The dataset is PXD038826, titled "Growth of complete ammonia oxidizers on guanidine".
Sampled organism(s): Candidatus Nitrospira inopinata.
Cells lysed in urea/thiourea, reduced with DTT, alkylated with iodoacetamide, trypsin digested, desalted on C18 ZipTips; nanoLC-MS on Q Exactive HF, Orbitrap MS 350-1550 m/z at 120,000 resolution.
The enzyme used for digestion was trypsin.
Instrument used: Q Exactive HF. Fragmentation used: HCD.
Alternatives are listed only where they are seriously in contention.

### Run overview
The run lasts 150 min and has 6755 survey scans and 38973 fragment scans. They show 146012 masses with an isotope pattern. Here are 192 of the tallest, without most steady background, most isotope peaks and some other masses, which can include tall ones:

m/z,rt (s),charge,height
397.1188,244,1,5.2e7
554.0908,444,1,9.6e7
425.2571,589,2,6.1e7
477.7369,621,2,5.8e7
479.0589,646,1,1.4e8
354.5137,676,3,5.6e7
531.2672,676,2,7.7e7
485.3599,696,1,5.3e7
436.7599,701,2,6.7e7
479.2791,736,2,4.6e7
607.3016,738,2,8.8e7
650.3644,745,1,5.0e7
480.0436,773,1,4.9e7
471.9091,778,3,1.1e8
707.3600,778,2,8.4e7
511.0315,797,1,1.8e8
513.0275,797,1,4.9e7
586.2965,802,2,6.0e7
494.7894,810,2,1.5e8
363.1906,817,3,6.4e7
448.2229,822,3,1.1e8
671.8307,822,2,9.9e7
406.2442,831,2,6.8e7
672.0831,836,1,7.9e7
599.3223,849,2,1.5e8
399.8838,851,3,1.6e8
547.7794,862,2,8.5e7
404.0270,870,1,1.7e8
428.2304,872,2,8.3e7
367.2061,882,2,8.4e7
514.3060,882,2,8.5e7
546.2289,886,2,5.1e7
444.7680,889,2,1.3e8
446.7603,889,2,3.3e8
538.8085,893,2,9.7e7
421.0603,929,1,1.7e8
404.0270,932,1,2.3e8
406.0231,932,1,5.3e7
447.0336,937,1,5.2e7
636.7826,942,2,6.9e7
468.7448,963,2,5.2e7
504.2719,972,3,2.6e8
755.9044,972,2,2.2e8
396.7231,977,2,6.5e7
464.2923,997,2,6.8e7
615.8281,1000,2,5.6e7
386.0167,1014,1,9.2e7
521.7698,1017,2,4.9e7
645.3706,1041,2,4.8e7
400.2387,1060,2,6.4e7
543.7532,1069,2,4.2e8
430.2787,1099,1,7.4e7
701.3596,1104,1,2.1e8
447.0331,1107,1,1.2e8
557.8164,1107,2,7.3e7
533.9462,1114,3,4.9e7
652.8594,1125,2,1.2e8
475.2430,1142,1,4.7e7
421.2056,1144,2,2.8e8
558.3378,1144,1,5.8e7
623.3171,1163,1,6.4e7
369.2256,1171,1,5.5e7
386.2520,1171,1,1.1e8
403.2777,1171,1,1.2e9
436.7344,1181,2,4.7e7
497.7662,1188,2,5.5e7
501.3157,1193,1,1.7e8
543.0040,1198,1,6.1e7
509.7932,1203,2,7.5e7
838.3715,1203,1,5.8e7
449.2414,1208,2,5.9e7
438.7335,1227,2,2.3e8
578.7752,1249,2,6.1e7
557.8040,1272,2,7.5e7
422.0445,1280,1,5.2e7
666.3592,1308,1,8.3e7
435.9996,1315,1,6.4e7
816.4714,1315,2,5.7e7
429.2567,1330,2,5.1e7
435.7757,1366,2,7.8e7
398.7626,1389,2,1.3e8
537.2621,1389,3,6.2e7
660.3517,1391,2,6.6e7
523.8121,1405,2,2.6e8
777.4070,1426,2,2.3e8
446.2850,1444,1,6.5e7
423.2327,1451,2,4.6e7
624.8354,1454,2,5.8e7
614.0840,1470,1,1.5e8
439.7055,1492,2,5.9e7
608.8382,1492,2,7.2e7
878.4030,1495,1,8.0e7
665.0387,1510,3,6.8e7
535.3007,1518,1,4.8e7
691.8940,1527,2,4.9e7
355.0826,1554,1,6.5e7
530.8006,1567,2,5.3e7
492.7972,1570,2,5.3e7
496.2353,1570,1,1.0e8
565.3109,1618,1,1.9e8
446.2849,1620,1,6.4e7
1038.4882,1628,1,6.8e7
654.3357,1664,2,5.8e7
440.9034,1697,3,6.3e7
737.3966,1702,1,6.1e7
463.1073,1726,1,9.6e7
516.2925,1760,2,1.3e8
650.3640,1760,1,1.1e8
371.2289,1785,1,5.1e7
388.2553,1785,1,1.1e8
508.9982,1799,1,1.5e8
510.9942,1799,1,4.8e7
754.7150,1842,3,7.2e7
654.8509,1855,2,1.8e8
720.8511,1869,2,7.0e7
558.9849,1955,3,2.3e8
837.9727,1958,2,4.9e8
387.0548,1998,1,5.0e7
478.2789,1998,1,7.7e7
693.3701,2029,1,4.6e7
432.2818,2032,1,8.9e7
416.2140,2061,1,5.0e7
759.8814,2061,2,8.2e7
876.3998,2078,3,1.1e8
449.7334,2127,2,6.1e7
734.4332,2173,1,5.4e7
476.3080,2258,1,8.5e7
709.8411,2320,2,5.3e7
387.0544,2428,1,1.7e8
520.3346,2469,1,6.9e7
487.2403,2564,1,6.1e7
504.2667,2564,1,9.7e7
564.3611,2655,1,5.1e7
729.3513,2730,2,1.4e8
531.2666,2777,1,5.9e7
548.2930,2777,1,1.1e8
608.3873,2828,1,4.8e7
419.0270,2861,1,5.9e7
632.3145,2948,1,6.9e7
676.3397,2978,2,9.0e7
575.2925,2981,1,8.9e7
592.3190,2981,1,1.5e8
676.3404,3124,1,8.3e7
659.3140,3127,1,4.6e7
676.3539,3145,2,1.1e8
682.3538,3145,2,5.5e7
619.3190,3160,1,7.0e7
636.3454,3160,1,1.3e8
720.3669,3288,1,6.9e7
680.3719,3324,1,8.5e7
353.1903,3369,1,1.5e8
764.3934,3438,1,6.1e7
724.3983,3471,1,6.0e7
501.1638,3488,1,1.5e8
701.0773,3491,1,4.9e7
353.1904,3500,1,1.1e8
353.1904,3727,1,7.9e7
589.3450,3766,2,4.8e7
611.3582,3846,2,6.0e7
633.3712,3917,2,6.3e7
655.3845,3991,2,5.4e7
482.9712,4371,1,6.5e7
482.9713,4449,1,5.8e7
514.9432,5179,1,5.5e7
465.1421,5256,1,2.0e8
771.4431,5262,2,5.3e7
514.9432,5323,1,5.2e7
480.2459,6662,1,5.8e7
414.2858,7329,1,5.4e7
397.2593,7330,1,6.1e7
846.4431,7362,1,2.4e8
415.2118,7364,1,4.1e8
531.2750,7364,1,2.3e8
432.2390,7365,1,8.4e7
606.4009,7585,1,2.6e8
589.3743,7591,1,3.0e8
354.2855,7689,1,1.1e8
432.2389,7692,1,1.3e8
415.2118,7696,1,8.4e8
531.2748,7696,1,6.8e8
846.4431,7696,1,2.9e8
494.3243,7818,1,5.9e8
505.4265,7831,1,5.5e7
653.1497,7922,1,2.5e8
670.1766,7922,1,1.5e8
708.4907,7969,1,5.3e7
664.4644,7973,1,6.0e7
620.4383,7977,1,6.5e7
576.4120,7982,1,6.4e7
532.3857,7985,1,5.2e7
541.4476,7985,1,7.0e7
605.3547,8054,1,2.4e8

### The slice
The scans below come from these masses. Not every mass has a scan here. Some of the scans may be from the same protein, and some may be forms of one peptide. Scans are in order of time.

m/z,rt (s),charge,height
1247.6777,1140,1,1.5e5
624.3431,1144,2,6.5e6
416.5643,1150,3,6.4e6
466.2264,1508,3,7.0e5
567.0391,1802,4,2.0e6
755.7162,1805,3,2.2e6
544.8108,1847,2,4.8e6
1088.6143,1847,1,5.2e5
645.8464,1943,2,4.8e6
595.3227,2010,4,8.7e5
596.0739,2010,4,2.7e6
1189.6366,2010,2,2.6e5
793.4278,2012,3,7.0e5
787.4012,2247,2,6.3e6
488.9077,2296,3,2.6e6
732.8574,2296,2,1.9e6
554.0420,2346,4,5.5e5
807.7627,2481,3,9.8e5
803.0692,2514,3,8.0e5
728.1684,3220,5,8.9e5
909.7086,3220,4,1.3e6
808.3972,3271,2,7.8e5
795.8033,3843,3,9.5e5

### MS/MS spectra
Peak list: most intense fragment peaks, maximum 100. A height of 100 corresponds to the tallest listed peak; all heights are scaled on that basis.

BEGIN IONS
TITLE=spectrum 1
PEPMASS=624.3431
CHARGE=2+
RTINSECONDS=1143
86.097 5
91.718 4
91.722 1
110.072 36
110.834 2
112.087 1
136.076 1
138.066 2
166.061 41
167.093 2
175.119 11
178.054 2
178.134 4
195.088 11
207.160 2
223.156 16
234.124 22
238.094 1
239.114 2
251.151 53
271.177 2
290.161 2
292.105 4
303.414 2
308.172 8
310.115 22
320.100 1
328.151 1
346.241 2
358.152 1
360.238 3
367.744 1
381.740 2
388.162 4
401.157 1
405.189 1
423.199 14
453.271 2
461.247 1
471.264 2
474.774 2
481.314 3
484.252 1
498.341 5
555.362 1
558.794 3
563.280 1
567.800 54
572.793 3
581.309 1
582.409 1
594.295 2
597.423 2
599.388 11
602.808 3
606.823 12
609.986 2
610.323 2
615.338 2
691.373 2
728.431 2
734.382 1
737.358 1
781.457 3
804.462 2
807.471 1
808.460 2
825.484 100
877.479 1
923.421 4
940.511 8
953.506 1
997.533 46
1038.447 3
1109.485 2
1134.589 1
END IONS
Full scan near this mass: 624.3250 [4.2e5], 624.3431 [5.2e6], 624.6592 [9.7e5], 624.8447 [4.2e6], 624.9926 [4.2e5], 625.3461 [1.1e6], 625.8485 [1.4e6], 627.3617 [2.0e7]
Top hit: IHGDPETPILR
Est. probability: 0.99
Close rivals: nothing close
What each peak is:
175.119 → y1
498.341 → y4
599.388 → y5
728.431 → y6
825.484 → y7
940.511 → y8
997.533 → y9
1134.589 → y10
567.800 → y10^2+
251.151 → b2
308.172 → b3
423.199 → b4
271.177 → y2-NH3
481.314 → y4-NH3
807.471 → y7-H2O
808.460 → y7-NH3
558.794 → y10-H2O^2+
290.161 → b3-H2O
405.189 → b4-H2O
223.156 → a2
615.338 → p-H2O^2+
167.093 → internal HG-CO
195.088 → internal HG
310.115 → internal HGD
328.151 → internal PET
86.097 → immonium L/I
110.072 → immonium H
112.087 → immonium R-NH3

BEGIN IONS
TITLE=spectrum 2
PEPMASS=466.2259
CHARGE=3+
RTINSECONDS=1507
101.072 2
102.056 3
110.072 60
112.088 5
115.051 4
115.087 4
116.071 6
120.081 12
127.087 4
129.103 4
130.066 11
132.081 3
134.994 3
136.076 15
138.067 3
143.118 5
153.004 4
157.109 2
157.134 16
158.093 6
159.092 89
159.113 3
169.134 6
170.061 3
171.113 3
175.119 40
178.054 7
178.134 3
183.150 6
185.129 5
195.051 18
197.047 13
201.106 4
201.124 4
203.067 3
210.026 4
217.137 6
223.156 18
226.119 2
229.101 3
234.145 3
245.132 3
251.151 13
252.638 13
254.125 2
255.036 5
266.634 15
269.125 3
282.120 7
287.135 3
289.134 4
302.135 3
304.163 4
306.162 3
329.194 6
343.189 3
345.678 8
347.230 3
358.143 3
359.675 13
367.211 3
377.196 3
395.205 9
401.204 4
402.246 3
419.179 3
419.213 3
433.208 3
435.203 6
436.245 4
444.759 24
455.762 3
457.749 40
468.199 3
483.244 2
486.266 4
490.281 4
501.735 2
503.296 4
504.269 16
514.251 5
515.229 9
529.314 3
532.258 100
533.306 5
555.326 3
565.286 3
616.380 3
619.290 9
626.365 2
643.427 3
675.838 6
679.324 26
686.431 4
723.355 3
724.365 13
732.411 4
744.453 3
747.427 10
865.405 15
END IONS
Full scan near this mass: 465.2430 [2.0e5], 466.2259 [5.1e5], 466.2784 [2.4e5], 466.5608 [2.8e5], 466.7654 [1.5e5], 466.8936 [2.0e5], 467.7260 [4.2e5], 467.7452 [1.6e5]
Top hit: HISGHWFPMER
Est. probability: 0.99
Close rivals: nothing close
What each peak is:
175.119 → y1
304.163 → y2
435.203 → y3
679.324 → y5
501.735 → y7^2+
251.151 → b2
395.205 → b4
532.258 → b5
266.634 → b5^2+
359.675 → b6^2+
865.405 → b7
433.208 → b7^2+
157.109 → y1-H2O
158.093 → y1-NH3
287.135 → y2-NH3
515.229 → y4-NH3
377.196 → b4-H2O
514.251 → b5-H2O
223.156 → a2
367.211 → a4
504.269 → a5
201.106 → internal PM-CO
201.124 → internal IS
229.101 → internal PM
282.120 → internal SGH
358.143 → internal PME
468.199 → internal SGHW
102.056 → immonium E
110.072 → immonium H
112.088 → immonium R-NH3
120.081 → immonium F
159.092 → immonium W

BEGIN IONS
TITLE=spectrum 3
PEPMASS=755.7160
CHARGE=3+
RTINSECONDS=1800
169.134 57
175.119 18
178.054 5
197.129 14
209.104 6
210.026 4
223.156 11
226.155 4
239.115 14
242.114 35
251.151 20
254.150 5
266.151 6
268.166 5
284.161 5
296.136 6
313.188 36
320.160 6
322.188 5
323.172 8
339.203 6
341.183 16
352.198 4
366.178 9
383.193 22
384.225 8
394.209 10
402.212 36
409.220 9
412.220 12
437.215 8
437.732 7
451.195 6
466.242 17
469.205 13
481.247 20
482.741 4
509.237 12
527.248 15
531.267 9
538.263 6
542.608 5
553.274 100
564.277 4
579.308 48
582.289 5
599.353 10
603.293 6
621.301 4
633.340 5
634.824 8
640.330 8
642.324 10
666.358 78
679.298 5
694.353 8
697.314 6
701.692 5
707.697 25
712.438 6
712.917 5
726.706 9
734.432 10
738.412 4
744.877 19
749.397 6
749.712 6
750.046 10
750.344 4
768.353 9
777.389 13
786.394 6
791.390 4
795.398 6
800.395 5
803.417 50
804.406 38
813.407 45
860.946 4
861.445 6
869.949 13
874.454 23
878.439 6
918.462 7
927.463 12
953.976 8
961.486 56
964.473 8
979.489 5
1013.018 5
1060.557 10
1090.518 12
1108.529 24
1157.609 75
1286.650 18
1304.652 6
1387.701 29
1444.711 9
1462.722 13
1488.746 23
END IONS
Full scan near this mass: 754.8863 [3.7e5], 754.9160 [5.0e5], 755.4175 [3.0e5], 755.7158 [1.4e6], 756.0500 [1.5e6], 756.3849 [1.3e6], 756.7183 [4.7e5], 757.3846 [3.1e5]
Top hit: SGPVADIHTTEPVSAHISGSFR
Est. probability: 0.99
Close rivals: nothing close
What each peak is:
175.119 → y1
322.188 → y2
409.220 → y3
466.242 → y4
553.274 → y5
666.358 → y6
803.417 → y7
402.212 → y7^2+
874.454 → y8
437.732 → y8^2+
961.486 → y9
481.247 → y9^2+
1060.557 → y10
1157.609 → y11
579.308 → y11^2+
1286.650 → y12
1387.701 → y13
694.353 → y13^2+
1488.746 → y14
744.877 → y14^2+
813.407 → y15^2+
869.949 → y16^2+
927.463 → y17^2+
707.697 → y20^3+
726.706 → y21^3+
242.114 → b3
341.183 → b4
412.220 → b5
527.248 → b6
640.330 → b7
777.389 → b8
878.439 → b9
979.489 → b10
1108.529 → b11
603.293 → b12^2+
1304.652 → b13
1462.722 → b15
800.395 → b16^2+
786.394 → y7-NH3
634.824 → y12-H2O^2+
804.406 → y15-H2O^2+
860.946 → y16-H2O^2+
918.462 → y17-H2O^2+
953.976 → y18-H2O^2+
323.172 → b4-H2O
394.209 → b5-H2O
509.237 → b6-H2O
1090.518 → b11-H2O
1444.711 → b15-H2O
791.390 → b16-H2O^2+
313.188 → a4
384.225 → a5
749.397 → a8
749.712 → p-H2O^3+
750.046 → p-NH3^3+
169.134 → internal PV-CO
197.129 → internal PV
209.104 → internal AH
223.156 → internal IH-CO
239.115 → internal HT
251.151 → internal IH
254.150 → internal GPV
266.151 → internal PVS-H2O
268.166 → internal PVA
284.161 → internal PVS
296.136 → internal SAH
352.198 → internal IHT
366.178 → internal DIH
383.193 → internal PVAD
437.215 → internal ADIH
469.205 → internal HTTE
633.340 → internal PVADIH
861.445 → y16-H2O^2+ M+1

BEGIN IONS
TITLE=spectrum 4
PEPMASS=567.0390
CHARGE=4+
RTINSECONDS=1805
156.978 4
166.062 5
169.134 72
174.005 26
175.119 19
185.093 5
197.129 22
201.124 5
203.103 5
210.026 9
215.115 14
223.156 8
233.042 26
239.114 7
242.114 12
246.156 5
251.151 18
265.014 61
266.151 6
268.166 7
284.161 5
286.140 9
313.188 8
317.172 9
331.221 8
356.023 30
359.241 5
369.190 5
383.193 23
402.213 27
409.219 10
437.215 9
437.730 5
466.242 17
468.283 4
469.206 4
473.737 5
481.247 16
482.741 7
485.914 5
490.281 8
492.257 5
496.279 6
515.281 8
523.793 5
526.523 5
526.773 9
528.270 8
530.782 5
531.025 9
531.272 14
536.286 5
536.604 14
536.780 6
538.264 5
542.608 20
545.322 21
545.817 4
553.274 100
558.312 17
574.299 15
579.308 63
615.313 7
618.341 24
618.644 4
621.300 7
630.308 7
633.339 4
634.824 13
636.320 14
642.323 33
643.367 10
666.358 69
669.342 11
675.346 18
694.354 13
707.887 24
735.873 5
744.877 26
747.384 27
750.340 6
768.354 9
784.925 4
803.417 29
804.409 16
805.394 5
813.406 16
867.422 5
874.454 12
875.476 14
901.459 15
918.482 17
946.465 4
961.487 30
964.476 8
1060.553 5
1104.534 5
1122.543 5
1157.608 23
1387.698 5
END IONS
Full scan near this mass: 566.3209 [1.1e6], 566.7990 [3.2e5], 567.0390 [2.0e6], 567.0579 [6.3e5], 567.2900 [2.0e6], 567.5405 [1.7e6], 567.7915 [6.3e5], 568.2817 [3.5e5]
Same neutral mass as scan 3, in a different charge state and at about the same time. Recurring here: scan 3's y9^2+, y10, y11, y11^2+, y13, y13^2+, y14^2+ and y15^2+.
Top hit: SGPVADIHTTEPVSAHISGSFR
Est. probability: 0.99
Close rivals: nothing close
What each peak is:
175.119 → y1
409.219 → y3
466.242 → y4
553.274 → y5
666.358 → y6
803.417 → y7
402.213 → y7^2+
874.454 → y8
437.730 → y8^2+
961.487 → y9
481.247 → y9^2+
1060.553 → y10
530.782 → y10^2+
1157.608 → y11
579.308 → y11^2+
1387.698 → y13
694.354 → y13^2+
744.877 → y14^2+
813.406 → y15^2+
542.608 → y15^3+
618.644 → y17^3+
642.323 → y18^3+
675.346 → y19^3+
531.025 → y20^4+
242.114 → b3
634.824 → y12-H2O^2+
735.873 → y14-H2O^2+
804.409 → y15-H2O^2+
169.134 → internal PV-CO
185.093 → internal TT-H2O
197.129 → internal PV
201.124 → internal IS
203.103 → internal TT
223.156 → internal IH-CO
239.114 → internal HT
251.151 → internal IH
266.151 → internal PVS-H2O
268.166 → internal PVA
284.161 → internal PVS
286.140 → internal VAD
383.193 → internal PVAD
437.215 → internal ADIH
469.206 → internal HTTE
492.257 → internal PVSAH
496.279 → internal PVADI
633.339 → internal PVADIH
531.272 → y20^4+ M+1

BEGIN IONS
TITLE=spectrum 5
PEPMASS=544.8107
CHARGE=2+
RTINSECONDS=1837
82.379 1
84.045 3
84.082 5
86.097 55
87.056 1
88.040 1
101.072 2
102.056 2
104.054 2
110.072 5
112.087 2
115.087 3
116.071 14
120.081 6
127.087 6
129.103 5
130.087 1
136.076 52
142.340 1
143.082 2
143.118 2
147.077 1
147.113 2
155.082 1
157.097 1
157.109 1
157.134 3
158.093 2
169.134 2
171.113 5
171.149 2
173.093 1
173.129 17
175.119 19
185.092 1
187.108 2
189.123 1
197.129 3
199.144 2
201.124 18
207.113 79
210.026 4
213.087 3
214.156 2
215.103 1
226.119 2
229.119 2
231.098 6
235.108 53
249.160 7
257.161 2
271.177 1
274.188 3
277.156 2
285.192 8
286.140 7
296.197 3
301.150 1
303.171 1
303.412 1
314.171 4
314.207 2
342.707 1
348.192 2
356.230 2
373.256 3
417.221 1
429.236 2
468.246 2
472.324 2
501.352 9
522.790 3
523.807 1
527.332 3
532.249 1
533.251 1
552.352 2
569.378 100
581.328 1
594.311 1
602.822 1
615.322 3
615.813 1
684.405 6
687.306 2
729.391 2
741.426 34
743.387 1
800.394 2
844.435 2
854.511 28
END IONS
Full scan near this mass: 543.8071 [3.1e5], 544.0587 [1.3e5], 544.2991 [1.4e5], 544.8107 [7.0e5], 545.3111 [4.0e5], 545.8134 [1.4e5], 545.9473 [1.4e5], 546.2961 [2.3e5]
Top hit: AYLGDPVVVR
Est. probability: 0.99
Close rivals: nothing close
What each peak is:
175.119 → y1
274.188 → y2
373.256 → y3
472.324 → y4
569.378 → y5
285.192 → y5^2+
684.405 → y6
342.707 → y6^2+
741.426 → y7
854.511 → y8
235.108 → b2
348.192 → b3
157.109 → y1-H2O
158.093 → y1-NH3
257.161 → y2-NH3
356.230 → y3-NH3
552.352 → y5-NH3
207.113 → a2
143.118 → internal LG-CO
169.134 → internal PV-CO
171.113 → internal LG
171.149 → internal VV-CO
185.092 → internal DP-CO
197.129 → internal PV
199.144 → internal VV
213.087 → internal DP
249.160 → internal YL-CO
277.156 → internal YL
286.140 → internal LGD
296.197 → internal PVV
86.097 → immonium L/I
88.040 → immonium D
112.087 → immonium R-NH3
136.076 → immonium Y

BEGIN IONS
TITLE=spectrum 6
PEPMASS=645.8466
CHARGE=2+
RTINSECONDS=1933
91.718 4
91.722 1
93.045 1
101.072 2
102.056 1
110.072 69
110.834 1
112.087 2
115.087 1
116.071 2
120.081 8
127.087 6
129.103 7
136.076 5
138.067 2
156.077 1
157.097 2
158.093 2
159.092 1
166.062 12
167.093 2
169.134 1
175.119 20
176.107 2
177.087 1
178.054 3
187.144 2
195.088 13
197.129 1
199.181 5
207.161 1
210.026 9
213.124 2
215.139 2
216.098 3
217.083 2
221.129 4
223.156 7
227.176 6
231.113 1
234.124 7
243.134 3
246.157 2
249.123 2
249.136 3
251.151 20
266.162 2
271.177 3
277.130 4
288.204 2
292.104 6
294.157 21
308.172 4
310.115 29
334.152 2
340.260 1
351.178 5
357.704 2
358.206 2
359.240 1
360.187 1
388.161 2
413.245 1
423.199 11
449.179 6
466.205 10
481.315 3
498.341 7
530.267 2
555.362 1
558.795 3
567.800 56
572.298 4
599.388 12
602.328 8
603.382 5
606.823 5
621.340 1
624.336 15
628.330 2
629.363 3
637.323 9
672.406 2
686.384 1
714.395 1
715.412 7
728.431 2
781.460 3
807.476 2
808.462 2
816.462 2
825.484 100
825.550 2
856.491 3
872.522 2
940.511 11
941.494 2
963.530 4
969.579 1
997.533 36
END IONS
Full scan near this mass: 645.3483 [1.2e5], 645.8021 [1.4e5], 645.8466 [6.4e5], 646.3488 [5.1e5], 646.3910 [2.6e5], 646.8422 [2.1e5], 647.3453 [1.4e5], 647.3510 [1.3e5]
Compared with scan 1, the neutral mass is about 43.01 Da heavier. Recurring here: scan 1's y1, y4, y5, y6, y7, y8, y9 and y10^2+. Moved by the same mass: that scan's b2 to 294.157, b3 to 351.178, b4 to 466.205.
Top hit: (carb)-IHGDPETPILR
Est. probability: 0.90
Close rivals: nothing close
What each peak is:
175.119 → y1
288.204 → y2
498.341 → y4
599.388 → y5
728.431 → y6
825.484 → y7
413.245 → y7^2+
940.511 → y8
997.533 → y9
567.800 → y10^2+
157.097 → b1
294.157 → b2
351.178 → b3
466.205 → b4
158.093 → y1-NH3
271.177 → y2-NH3
481.315 → y4-NH3
807.476 → y7-H2O
808.462 → y7-NH3
129.103 → a1
266.162 → a2
167.093 → internal HG-CO
195.088 → internal HG
199.181 → internal IL-CO
227.176 → internal IL
310.115 → internal HGD
102.056 → immonium E
110.072 → immonium H
112.087 → immonium R-NH3

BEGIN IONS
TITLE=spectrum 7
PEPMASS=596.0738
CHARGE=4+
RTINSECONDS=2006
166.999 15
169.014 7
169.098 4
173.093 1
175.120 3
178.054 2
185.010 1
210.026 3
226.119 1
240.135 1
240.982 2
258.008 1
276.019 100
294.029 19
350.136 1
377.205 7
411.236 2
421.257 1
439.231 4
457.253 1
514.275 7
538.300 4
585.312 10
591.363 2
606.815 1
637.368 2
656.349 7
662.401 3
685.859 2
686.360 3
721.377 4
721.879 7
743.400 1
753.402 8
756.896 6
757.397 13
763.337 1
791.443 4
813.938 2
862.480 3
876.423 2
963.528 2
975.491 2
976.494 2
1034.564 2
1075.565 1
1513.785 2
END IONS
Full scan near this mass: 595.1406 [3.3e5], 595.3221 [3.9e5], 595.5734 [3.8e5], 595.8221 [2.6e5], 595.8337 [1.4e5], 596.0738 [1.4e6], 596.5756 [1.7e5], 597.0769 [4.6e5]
Top hit: STLHVVIGERYDAAIPAAGGPQR isolated at M+3
Est. probability: 0.99
Close rivals: nothing close
What each peak is:
175.120 → y1
457.253 → y4
514.275 → y5
585.312 → y6
656.349 → y7
753.402 → y8
377.205 → y8^2+
721.879 → y14^2+
439.231 → b4
538.300 → b5
637.368 → b6
685.859 → b12^2+
721.377 → b13^2+
756.896 → b14^2+
411.236 → a4
240.135 → internal PAA
350.136 → internal YDA
686.360 → b12^2+ M+1
757.397 → b14^2+ M+1

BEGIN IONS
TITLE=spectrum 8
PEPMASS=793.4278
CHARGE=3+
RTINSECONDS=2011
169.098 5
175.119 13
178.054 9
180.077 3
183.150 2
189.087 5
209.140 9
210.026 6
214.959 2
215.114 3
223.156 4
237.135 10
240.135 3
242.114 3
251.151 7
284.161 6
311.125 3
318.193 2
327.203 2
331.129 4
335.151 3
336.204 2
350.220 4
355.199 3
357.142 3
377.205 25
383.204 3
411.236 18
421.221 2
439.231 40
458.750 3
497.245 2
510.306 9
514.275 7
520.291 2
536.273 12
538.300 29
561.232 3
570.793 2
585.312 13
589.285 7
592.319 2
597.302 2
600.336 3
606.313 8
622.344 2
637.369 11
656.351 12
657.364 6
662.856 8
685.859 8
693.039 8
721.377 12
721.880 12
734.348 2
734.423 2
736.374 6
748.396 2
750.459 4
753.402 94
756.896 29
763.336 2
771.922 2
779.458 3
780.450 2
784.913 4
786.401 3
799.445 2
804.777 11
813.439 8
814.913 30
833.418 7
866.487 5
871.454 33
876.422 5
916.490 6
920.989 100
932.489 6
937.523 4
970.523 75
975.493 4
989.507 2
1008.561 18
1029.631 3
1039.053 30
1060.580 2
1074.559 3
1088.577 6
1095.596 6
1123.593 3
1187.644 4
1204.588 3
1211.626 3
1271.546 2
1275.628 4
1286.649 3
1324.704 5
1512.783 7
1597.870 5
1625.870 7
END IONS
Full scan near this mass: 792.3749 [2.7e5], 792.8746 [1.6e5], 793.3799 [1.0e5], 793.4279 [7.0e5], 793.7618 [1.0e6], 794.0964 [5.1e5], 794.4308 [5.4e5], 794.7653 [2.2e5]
Top hit: STLHVVIGERYDAAIPAAGGPQR
Est. probability: 0.99
Close rivals: nothing close
What each peak is:
175.119 → y1
514.275 → y5
585.312 → y6
656.351 → y7
753.402 → y8
377.205 → y8^2+
866.487 → y9
937.523 → y10
1008.561 → y11
1123.593 → y12
1286.649 → y13
721.880 → y14^2+
786.401 → y15^2+
814.913 → y16^2+
871.454 → y17^2+
920.989 → y18^2+
970.523 → y19^2+
1039.053 → y20^2+
693.039 → y20^3+
1095.596 → y21^2+
189.087 → b2
439.231 → b4
538.300 → b5
637.369 → b6
750.459 → b7
685.859 → b12^2+
721.377 → b13^2+
1512.783 → b14
756.896 → b14^2+
1625.870 → b15
813.439 → b15^2+
383.204 → y3-NH3
497.245 → y5-NH3
736.374 → y8-NH3
284.161 → b3-H2O
421.221 → b4-H2O
520.291 → b5-H2O
411.236 → a4
510.306 → a5
1597.870 → a15
169.098 → internal PA
209.140 → internal HV-CO
223.156 → internal LH-CO
237.135 → internal HV
240.135 → internal PAA
251.151 → internal LH
336.204 → internal HVV
350.220 → internal LHV

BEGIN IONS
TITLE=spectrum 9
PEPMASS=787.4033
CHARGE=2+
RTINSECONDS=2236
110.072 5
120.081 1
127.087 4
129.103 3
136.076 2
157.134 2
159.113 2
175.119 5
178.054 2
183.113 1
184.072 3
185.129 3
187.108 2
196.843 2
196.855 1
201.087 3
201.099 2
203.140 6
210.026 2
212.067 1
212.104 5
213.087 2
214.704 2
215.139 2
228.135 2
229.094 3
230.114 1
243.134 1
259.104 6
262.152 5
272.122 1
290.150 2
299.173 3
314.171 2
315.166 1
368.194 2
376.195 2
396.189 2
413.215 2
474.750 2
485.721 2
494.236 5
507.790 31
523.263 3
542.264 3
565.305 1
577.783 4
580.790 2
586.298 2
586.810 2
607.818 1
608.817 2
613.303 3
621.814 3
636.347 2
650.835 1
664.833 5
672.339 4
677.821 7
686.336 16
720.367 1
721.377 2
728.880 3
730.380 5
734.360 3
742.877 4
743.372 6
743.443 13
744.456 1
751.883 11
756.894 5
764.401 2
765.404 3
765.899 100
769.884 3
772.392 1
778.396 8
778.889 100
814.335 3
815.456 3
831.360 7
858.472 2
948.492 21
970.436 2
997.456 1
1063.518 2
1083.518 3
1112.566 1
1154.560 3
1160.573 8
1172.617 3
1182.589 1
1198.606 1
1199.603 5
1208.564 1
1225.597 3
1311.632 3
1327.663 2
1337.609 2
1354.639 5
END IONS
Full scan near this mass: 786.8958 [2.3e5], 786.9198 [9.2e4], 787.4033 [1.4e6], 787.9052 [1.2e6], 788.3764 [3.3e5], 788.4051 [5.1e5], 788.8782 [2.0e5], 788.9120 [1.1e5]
Top hit: LANNPDPSQLFNSR isolated at M+1
Est. probability: 0.90
Close rivals: nothing close
What each peak is:
175.119 → y1
262.152 → y2
376.195 → y3
523.263 → y4
636.347 → y5
764.401 → y6
948.492 → y8
474.750 → y8^2+
1063.518 → y9
1160.573 → y10
580.790 → y10^2+
185.129 → b2
299.173 → b3
413.215 → b4
1311.632 → b12
396.189 → b4-NH3
157.134 → a2
120.081 → immonium F
765.404 → y6 M+1

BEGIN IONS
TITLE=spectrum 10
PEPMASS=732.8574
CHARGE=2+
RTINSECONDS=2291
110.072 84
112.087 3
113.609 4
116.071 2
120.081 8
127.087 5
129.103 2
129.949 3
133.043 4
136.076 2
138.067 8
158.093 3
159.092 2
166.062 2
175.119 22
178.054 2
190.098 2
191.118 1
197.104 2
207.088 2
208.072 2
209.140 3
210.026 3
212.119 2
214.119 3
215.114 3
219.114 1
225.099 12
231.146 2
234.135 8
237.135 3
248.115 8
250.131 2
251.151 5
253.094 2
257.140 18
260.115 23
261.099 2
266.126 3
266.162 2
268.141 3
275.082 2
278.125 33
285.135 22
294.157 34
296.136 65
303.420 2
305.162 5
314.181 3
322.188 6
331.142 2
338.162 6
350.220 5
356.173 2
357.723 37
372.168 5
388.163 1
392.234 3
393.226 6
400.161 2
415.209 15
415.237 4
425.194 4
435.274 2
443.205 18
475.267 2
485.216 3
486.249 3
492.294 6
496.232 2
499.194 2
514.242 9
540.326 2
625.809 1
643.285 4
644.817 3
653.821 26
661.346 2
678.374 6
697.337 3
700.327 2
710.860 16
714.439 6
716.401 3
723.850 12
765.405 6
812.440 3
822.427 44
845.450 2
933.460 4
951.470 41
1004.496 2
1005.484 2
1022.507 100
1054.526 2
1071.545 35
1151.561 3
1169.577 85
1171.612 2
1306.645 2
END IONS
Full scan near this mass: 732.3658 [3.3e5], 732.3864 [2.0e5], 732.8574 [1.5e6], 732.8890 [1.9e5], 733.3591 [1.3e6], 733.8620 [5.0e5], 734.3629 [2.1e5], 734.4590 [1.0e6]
Top hit: ASHFAEGSWGIFR
Est. probability: 0.99
Close rivals: nothing close
What each peak is:
175.119 → y1
322.188 → y2
435.274 → y3
492.294 → y4
678.374 → y5
765.405 → y6
822.427 → y7
951.470 → y8
1022.507 → y9
1169.577 → y10
1306.645 → y11
653.821 → y11^2+
697.337 → y12^2+
296.136 → b3
443.205 → b4
514.242 → b5
643.285 → b6
158.093 → y1-NH3
305.162 → y2-NH3
475.267 → y4-NH3
661.346 → y5-NH3
933.460 → y8-H2O
1004.496 → y9-H2O
1005.484 → y9-NH3
1151.561 → y10-H2O
644.817 → y11-H2O^2+
278.125 → b3-H2O
425.194 → b4-H2O
496.232 → b5-H2O
268.141 → a3
415.209 → a4
486.249 → a5
723.850 → p-H2O^2+
191.118 → internal FA-CO
197.104 → internal SH-CO
207.088 → internal SH-H2O
219.114 → internal FA
225.099 → internal SH
257.140 → internal HF-CO
285.135 → internal HF
331.142 → internal GSW
356.173 → internal HFA
372.168 → internal SHF
388.163 → internal GSWG
485.216 → internal HFAE
110.072 → immonium H
112.087 → immonium R-NH3
120.081 → immonium F
159.092 → immonium W

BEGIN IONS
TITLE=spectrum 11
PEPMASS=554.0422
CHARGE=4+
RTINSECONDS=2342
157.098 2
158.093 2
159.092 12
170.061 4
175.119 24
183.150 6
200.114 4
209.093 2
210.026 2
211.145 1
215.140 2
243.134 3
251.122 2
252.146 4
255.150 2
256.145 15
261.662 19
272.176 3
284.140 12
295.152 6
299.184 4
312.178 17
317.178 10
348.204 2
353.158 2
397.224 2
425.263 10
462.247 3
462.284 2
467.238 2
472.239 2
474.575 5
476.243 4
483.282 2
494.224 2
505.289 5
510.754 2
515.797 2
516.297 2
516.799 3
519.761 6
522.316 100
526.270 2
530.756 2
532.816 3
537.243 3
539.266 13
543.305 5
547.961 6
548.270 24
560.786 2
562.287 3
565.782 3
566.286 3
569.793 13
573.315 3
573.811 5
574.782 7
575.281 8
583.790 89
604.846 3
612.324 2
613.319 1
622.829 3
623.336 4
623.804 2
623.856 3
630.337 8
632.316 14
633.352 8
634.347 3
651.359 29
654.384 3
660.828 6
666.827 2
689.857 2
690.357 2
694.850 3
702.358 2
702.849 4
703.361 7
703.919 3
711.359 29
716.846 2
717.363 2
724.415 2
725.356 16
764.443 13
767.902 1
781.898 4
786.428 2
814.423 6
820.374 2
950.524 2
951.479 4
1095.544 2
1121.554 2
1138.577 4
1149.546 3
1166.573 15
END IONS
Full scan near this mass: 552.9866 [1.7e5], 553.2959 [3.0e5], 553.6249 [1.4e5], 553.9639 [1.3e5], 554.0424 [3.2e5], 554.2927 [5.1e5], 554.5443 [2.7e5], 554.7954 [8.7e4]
Top hit: (carb)-RVPFSPSHSGAPWLEPIHR
Est. probability: 0.90
Close rivals: nothing close
What each peak is:
175.119 → y1
312.178 → y2
425.263 → y3
522.316 → y4
261.662 → y4^2+
651.359 → y5
764.443 → y6
950.524 → y7
200.114 → b1
299.184 → b2
543.305 → b4
630.337 → b5
814.423 → b7
951.479 → b8
476.243 → b8^2+
519.761 → b9^2+
1095.544 → b10
548.270 → b10^2+
1166.573 → b11
583.790 → b11^2+
632.316 → b12^2+
725.356 → b13^2+
781.898 → b14^2+
158.093 → y1-NH3
295.152 → y2-NH3
505.289 → y4-NH3
633.352 → y5-H2O
317.178 → y5-H2O^2+
622.829 → y11-H2O^2+
612.324 → b5-H2O
510.754 → b9-H2O^2+
539.266 → b10-H2O^2+
1149.546 → b11-NH3
574.782 → b11-H2O^2+
575.281 → b11-NH3^2+
623.804 → b12-NH3^2+
716.846 → b13-NH3^2+
786.428 → a7
1138.577 → a11
183.150 → internal PI-CO
211.145 → internal PI
215.140 → internal LE-CO
243.134 → internal LE
256.145 → internal PW-CO
284.140 → internal PW
348.204 → internal PIH
353.158 → internal HSGA
397.224 → internal PWL
526.270 → internal PWLE
537.243 → internal PSHSGA
159.092 → immonium W
623.336 → y11-H2O^2+ M+1

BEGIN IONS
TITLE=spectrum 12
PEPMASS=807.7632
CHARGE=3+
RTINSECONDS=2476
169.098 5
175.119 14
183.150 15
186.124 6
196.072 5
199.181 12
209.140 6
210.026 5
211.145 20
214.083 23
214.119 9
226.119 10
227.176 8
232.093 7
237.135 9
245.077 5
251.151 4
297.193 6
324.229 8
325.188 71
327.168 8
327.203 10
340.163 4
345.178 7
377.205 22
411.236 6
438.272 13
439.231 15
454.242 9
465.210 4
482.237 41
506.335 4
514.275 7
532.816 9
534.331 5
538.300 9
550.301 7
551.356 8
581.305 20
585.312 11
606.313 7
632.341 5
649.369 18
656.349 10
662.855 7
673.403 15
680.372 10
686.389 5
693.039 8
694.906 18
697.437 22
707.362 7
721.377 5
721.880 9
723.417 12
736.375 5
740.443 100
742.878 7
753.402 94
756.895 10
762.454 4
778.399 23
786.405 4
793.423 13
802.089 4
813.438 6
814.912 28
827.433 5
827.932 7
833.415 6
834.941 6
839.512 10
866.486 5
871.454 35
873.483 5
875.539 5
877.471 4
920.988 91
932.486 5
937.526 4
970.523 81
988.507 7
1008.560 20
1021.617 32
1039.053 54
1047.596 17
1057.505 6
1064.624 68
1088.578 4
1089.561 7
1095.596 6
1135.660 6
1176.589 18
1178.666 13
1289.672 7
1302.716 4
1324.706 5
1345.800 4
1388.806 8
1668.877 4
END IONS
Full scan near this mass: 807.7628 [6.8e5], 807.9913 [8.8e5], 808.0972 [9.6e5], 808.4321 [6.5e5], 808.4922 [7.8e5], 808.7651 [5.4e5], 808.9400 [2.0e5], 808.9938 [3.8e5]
Compared with scan 8, this peptide measures about 43.01 Da heavier. Recurring here: that scan's y15^2+, y16^2+, y17^2+, y18^2+, y19^2+, y20^2+, y20^3+ and y21^2+. Shifted by that mass, divided by the ion's charge: that scan's b2 to 232.093, b4 to 482.237, b5 to 581.305, b6 to 680.372, b12^2+ to 707.362.
Top hit: (carb)-STLHVVIGERYDAAIPAAGGPQR
Est. probability: 0.60
Close rivals: nothing close
What each peak is:
175.119 → y1
514.275 → y5
585.312 → y6
656.349 → y7
753.402 → y8
377.205 → y8^2+
866.486 → y9
937.526 → y10
1008.560 → y11
721.880 → y14^2+
786.405 → y15^2+
814.912 → y16^2+
871.454 → y17^2+
920.988 → y18^2+
970.523 → y19^2+
1039.053 → y20^2+
693.039 → y20^3+
1095.596 → y21^2+
232.093 → b2
345.178 → b3
482.237 → b4
581.305 → b5
680.372 → b6
707.362 → b12^2+
742.878 → b13^2+
778.399 → b14^2+
1668.877 → b15
834.941 → b15^2+
736.375 → y8-NH3
214.083 → b2-H2O
327.168 → b3-H2O
454.242 → a4
802.089 → p-NH3^3+
169.098 → internal PA
183.150 → internal IP-CO
209.140 → internal HV-CO
211.145 → internal IP
226.119 → internal PQ
237.135 → internal HV
251.151 → internal LH
340.163 → internal GGPQ

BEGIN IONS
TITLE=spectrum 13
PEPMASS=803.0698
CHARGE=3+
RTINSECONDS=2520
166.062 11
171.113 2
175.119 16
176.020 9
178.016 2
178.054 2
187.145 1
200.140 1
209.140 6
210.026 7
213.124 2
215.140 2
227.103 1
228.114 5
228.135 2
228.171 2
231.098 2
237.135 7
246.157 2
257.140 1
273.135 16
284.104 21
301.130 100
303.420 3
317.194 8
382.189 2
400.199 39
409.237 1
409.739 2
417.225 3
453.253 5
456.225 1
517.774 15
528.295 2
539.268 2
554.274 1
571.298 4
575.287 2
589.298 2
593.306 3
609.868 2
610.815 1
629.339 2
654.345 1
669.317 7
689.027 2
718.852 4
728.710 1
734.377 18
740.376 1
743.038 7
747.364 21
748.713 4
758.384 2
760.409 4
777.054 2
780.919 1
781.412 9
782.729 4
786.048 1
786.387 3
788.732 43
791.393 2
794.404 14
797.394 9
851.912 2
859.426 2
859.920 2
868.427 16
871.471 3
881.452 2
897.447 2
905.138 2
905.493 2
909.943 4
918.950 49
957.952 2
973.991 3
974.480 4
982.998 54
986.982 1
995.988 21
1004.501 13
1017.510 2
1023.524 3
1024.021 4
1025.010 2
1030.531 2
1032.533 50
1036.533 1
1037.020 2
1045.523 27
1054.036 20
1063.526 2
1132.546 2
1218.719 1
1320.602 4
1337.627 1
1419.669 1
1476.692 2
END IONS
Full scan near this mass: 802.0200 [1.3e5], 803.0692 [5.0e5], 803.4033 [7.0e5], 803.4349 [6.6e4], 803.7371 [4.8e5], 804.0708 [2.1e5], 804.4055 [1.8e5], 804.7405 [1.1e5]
Top hit: YHVK(carb)TELGVGMDEVGRFEAAR
Est. probability: 0.90
Close rivals: nothing close
What each peak is:
175.119 → y1
246.157 → y2
317.194 → y3
593.306 → y5
905.493 → y8
453.253 → y8^2+
517.774 → y9^2+
575.287 → y10^2+
1337.627 → y12
669.317 → y12^2+
718.852 → y13^2+
747.364 → y14^2+
868.427 → y16^2+
918.950 → y17^2+
1004.501 → y18^2+
1054.036 → y19^2+
748.713 → y20^3+
301.130 → b2
400.199 → b3
571.298 → b4
1017.510 → y9-NH3
1132.546 → y10-NH3
1320.602 → y12-NH3
1419.669 → y13-NH3
1476.692 → y14-NH3
859.426 → y16-H2O^2+
859.920 → y16-NH3^2+
909.943 → y17-H2O^2+
995.988 → y18-NH3^2+
1045.523 → y19-NH3^2+
382.189 → b3-H2O
554.274 → b4-NH3
897.447 → b7-NH3
273.135 → a2
797.394 → p-NH3^3+
171.113 → internal LG
209.140 → internal HV-CO
231.098 → internal TE
237.135 → internal HV

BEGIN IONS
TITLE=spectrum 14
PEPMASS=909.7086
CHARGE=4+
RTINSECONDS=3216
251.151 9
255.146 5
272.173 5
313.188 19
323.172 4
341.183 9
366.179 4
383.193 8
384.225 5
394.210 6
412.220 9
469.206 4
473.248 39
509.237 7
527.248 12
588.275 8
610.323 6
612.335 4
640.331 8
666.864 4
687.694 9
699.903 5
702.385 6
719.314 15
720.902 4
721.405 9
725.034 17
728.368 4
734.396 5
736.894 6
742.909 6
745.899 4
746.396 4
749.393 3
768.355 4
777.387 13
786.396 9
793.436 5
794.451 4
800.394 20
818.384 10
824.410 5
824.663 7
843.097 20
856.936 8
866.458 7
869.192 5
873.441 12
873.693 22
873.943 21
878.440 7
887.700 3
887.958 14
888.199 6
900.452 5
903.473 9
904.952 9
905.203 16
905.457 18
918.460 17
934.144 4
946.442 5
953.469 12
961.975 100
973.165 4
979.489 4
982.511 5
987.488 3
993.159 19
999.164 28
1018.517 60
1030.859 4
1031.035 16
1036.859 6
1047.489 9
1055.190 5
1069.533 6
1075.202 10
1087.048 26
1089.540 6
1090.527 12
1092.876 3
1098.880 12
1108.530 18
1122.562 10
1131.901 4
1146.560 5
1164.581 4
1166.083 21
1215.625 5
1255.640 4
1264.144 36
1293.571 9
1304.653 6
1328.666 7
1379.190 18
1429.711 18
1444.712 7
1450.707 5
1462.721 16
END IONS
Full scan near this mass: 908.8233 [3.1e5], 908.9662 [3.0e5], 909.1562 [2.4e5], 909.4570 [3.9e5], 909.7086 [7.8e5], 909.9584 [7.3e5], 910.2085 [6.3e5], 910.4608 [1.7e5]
Top hit: SGPVADIHTTEPVSAHISGSFREIVTQVMDSNPR isolated at M+1
Est. probability: 0.99
Close rivals: nothing close
What each peak is:
272.173 → y2
473.248 → y4
588.275 → y5
719.314 → y6
818.384 → y7
946.442 → y8
1047.489 → y9
1146.560 → y10
918.460 → y16^2+
961.975 → y17^2+
1018.517 → y18^2+
1087.048 → y19^2+
725.034 → y19^3+
1122.562 → y20^2+
1166.083 → y21^2+
1215.625 → y22^2+
1264.144 → y23^2+
843.097 → y23^3+
1328.666 → y24^2+
1379.190 → y25^2+
1429.711 → y26^2+
953.469 → y26^3+
999.164 → y27^3+
1036.859 → y28^3+
1075.202 → y29^3+
1098.880 → y30^3+
1131.901 → y31^3+
873.441 → y32^4+
887.700 → y33^4+
341.183 → b4
412.220 → b5
527.248 → b6
640.331 → b7
777.387 → b8
878.440 → b9
979.489 → b10
1108.530 → b11
1304.653 → b13
1462.721 → b15
800.394 → b16^2+
856.936 → b17^2+
900.452 → b18^2+
255.146 → y2-NH3
1255.640 → y23-NH3^2+
323.172 → b4-H2O
394.210 → b5-H2O
509.237 → b6-H2O
1090.527 → b11-H2O
1444.712 → b15-H2O
313.188 → a4
384.225 → a5
612.335 → a7
749.393 → a8
904.952 → p-H2O^4+
905.203 → p-NH3^4+
251.151 → internal IH
366.179 → internal DIH
383.193 → internal PVAD
469.206 → internal HTTE
873.693 → y32^4+ M+1
873.943 → y32^4+ M+2
887.958 → y33^4+ M+1
905.457 → p-NH3^4+ M+1

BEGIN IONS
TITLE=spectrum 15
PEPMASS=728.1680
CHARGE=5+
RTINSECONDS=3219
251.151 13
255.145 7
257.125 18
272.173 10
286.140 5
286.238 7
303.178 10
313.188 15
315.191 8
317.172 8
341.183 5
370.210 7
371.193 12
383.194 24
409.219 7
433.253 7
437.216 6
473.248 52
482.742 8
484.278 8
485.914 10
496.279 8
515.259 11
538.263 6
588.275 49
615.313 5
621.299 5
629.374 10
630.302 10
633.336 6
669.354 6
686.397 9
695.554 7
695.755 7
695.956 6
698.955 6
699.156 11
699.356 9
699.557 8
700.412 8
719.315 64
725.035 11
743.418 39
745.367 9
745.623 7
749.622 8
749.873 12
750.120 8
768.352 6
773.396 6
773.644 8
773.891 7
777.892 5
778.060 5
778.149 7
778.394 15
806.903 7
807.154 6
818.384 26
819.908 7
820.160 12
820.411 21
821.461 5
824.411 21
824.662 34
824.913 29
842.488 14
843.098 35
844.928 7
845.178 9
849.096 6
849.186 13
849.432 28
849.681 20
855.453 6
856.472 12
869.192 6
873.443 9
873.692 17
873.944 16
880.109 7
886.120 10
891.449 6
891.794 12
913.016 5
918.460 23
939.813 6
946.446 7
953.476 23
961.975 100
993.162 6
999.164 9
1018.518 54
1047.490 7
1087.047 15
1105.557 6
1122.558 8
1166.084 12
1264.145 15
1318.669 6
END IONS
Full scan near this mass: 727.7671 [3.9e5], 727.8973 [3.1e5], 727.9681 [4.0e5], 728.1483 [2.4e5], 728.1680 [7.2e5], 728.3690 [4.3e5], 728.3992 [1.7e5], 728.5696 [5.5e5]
Top hit: SGPVADIHTTEPVSAHISGSFREIVTQVMDSNPR isolated at M+2
Est. probability: 0.99
Close rivals: nothing close
What each peak is:
272.173 → y2
473.248 → y4
588.275 → y5
719.315 → y6
818.384 → y7
946.446 → y8
1047.490 → y9
918.460 → y16^2+
961.975 → y17^2+
1018.518 → y18^2+
1087.047 → y19^2+
725.035 → y19^3+
1122.558 → y20^2+
1166.084 → y21^2+
1264.145 → y23^2+
843.098 → y23^3+
886.120 → y24^3+
953.476 → y26^3+
999.164 → y27^3+
698.955 → y32^5+
341.183 → b4
939.813 → b27^3+
255.145 → y2-NH3
891.449 → b18-H2O^2+
313.188 → a4
251.151 → internal IH
286.140 → internal VAD
383.194 → internal PVAD
409.219 → internal SAHI
437.216 → internal ADIH
496.279 → internal PVADI
633.336 → internal PVADIH
699.156 → y32^5+ M+1
699.356 → y32^5+ M+2
699.557 → y32^5+ M+3

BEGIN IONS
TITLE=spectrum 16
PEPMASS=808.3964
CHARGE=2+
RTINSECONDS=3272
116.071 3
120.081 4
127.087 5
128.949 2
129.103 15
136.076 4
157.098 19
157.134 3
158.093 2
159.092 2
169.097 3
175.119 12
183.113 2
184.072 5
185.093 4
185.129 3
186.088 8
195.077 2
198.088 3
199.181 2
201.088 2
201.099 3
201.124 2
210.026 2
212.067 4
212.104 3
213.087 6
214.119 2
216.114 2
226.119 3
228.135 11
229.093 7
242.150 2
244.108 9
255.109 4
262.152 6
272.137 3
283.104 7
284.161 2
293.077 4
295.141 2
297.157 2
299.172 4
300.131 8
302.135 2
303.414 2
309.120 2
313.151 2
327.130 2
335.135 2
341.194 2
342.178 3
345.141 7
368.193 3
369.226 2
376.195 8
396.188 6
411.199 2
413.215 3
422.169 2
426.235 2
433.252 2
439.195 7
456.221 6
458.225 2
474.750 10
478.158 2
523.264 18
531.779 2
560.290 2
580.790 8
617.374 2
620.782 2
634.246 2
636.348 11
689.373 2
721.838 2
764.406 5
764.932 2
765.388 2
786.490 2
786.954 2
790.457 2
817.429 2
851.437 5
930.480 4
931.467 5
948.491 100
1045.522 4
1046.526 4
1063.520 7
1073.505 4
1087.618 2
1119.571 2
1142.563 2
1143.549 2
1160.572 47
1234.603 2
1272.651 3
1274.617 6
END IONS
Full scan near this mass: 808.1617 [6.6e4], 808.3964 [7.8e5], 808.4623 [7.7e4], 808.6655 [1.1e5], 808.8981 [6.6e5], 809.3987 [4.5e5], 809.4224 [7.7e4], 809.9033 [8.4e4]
Top hit: (carb)-LANNPDPSQLFNSR
Est. probability: 0.85
Close rivals: nothing close
What each peak is:
175.119 → y1
262.152 → y2
376.195 → y3
523.264 → y4
636.348 → y5
764.406 → y6
851.437 → y7
948.491 → y8
474.750 → y8^2+
1063.520 → y9
1160.572 → y10
580.790 → y10^2+
1274.617 → y11
157.098 → b1
228.135 → b2
342.178 → b3
456.221 → b4
158.093 → y1-NH3
930.480 → y8-H2O
931.467 → y8-NH3
1142.563 → y10-H2O
1143.549 → y10-NH3
721.838 → y13-NH3^2+
439.195 → b4-NH3
129.103 → a1
185.093 → internal PS
186.088 → internal AN
201.099 → internal NN-CO
212.104 → internal NP
213.087 → internal PD
229.093 → internal NN
242.150 → internal QL
295.141 → internal PSQ-H2O
300.131 → internal ANN
313.151 → internal PSQ
327.130 → internal NPD
426.235 → internal PSQL
120.081 → immonium F

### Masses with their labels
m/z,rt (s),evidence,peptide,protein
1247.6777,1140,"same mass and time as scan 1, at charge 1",IHGDPETPILR,Plastocyanin-like domain-containing protein (A0A0S4KMV8)
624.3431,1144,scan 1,IHGDPETPILR,Plastocyanin-like domain-containing protein (A0A0S4KMV8)
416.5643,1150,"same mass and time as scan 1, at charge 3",IHGDPETPILR,Plastocyanin-like domain-containing protein (A0A0S4KMV8)
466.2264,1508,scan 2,HISGHWFPMER,Plastocyanin-like domain-containing protein (A0A0S4KMV8)
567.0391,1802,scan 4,SGPVADIHTTEPVSAHISGSFR,Plastocyanin-like domain-containing protein (A0A0S4KMV8)
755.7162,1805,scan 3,SGPVADIHTTEPVSAHISGSFR,Plastocyanin-like domain-containing protein (A0A0S4KMV8)
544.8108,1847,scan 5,AYLGDPVVVR,Plastocyanin-like domain-containing protein (A0A0S4KMV8)
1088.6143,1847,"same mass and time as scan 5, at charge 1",AYLGDPVVVR,Plastocyanin-like domain-containing protein (A0A0S4KMV8)
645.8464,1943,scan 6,(carb)-IHGDPETPILR,Plastocyanin-like domain-containing protein (A0A0S4KMV8)
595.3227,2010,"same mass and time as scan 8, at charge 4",STLHVVIGERYDAAIPAAGGPQR,Plastocyanin-like domain-containing protein (A0A0S4KMV8)
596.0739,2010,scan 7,STLHVVIGERYDAAIPAAGGPQR isolated at M+3,Plastocyanin-like domain-containing protein (A0A0S4KMV8)
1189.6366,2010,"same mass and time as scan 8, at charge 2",STLHVVIGERYDAAIPAAGGPQR,Plastocyanin-like domain-containing protein (A0A0S4KMV8)
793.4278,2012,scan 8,STLHVVIGERYDAAIPAAGGPQR,Plastocyanin-like domain-containing protein (A0A0S4KMV8)
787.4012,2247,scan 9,LANNPDPSQLFNSR isolated at M+1,Plastocyanin-like domain-containing protein (A0A0S4KMV8)
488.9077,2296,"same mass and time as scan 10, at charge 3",ASHFAEGSWGIFR,Plastocyanin-like domain-containing protein (A0A0S4KMV8)
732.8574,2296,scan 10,ASHFAEGSWGIFR,Plastocyanin-like domain-containing protein (A0A0S4KMV8)
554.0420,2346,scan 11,(carb)-RVPFSPSHSGAPWLEPIHR,Plastocyanin-like domain-containing protein (A0A0S4KMV8)
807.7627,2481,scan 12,(carb)-STLHVVIGERYDAAIPAAGGPQR (uncertain),"Plastocyanin-like domain-containing protein (A0A0S4KMV8), if the peptide is right"
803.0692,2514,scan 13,YHVK(carb)TELGVGMDEVGRFEAAR,Plastocyanin-like domain-containing protein (A0A0S4KMV8)
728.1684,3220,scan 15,SGPVADIHTTEPVSAHISGSFREIVTQVMDSNPR isolated at M+2,Plastocyanin-like domain-containing protein (A0A0S4KMV8)
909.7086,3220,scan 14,SGPVADIHTTEPVSAHISGSFREIVTQVMDSNPR isolated at M+1,Plastocyanin-like domain-containing protein (A0A0S4KMV8)
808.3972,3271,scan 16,(carb)-LANNPDPSQLFNSR,Plastocyanin-like domain-containing protein (A0A0S4KMV8)
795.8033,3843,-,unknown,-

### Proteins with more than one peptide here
- Scans 1, 2, 3, 4, 5, 6, 7, 8, 9, 10, 11, 13, 14, 15 and 16: 10 peptides of Plastocyanin-like domain-containing protein (NITINOP_0728, A0A0S4KMV8, Candidatus Nitrospira). These scans cover residues 662-680, 858-878, 961-994, 1055-1089, 1102-1112, 1121-1143 and 1155-1167 of its 1587 residues. Scan 12 may belong here too.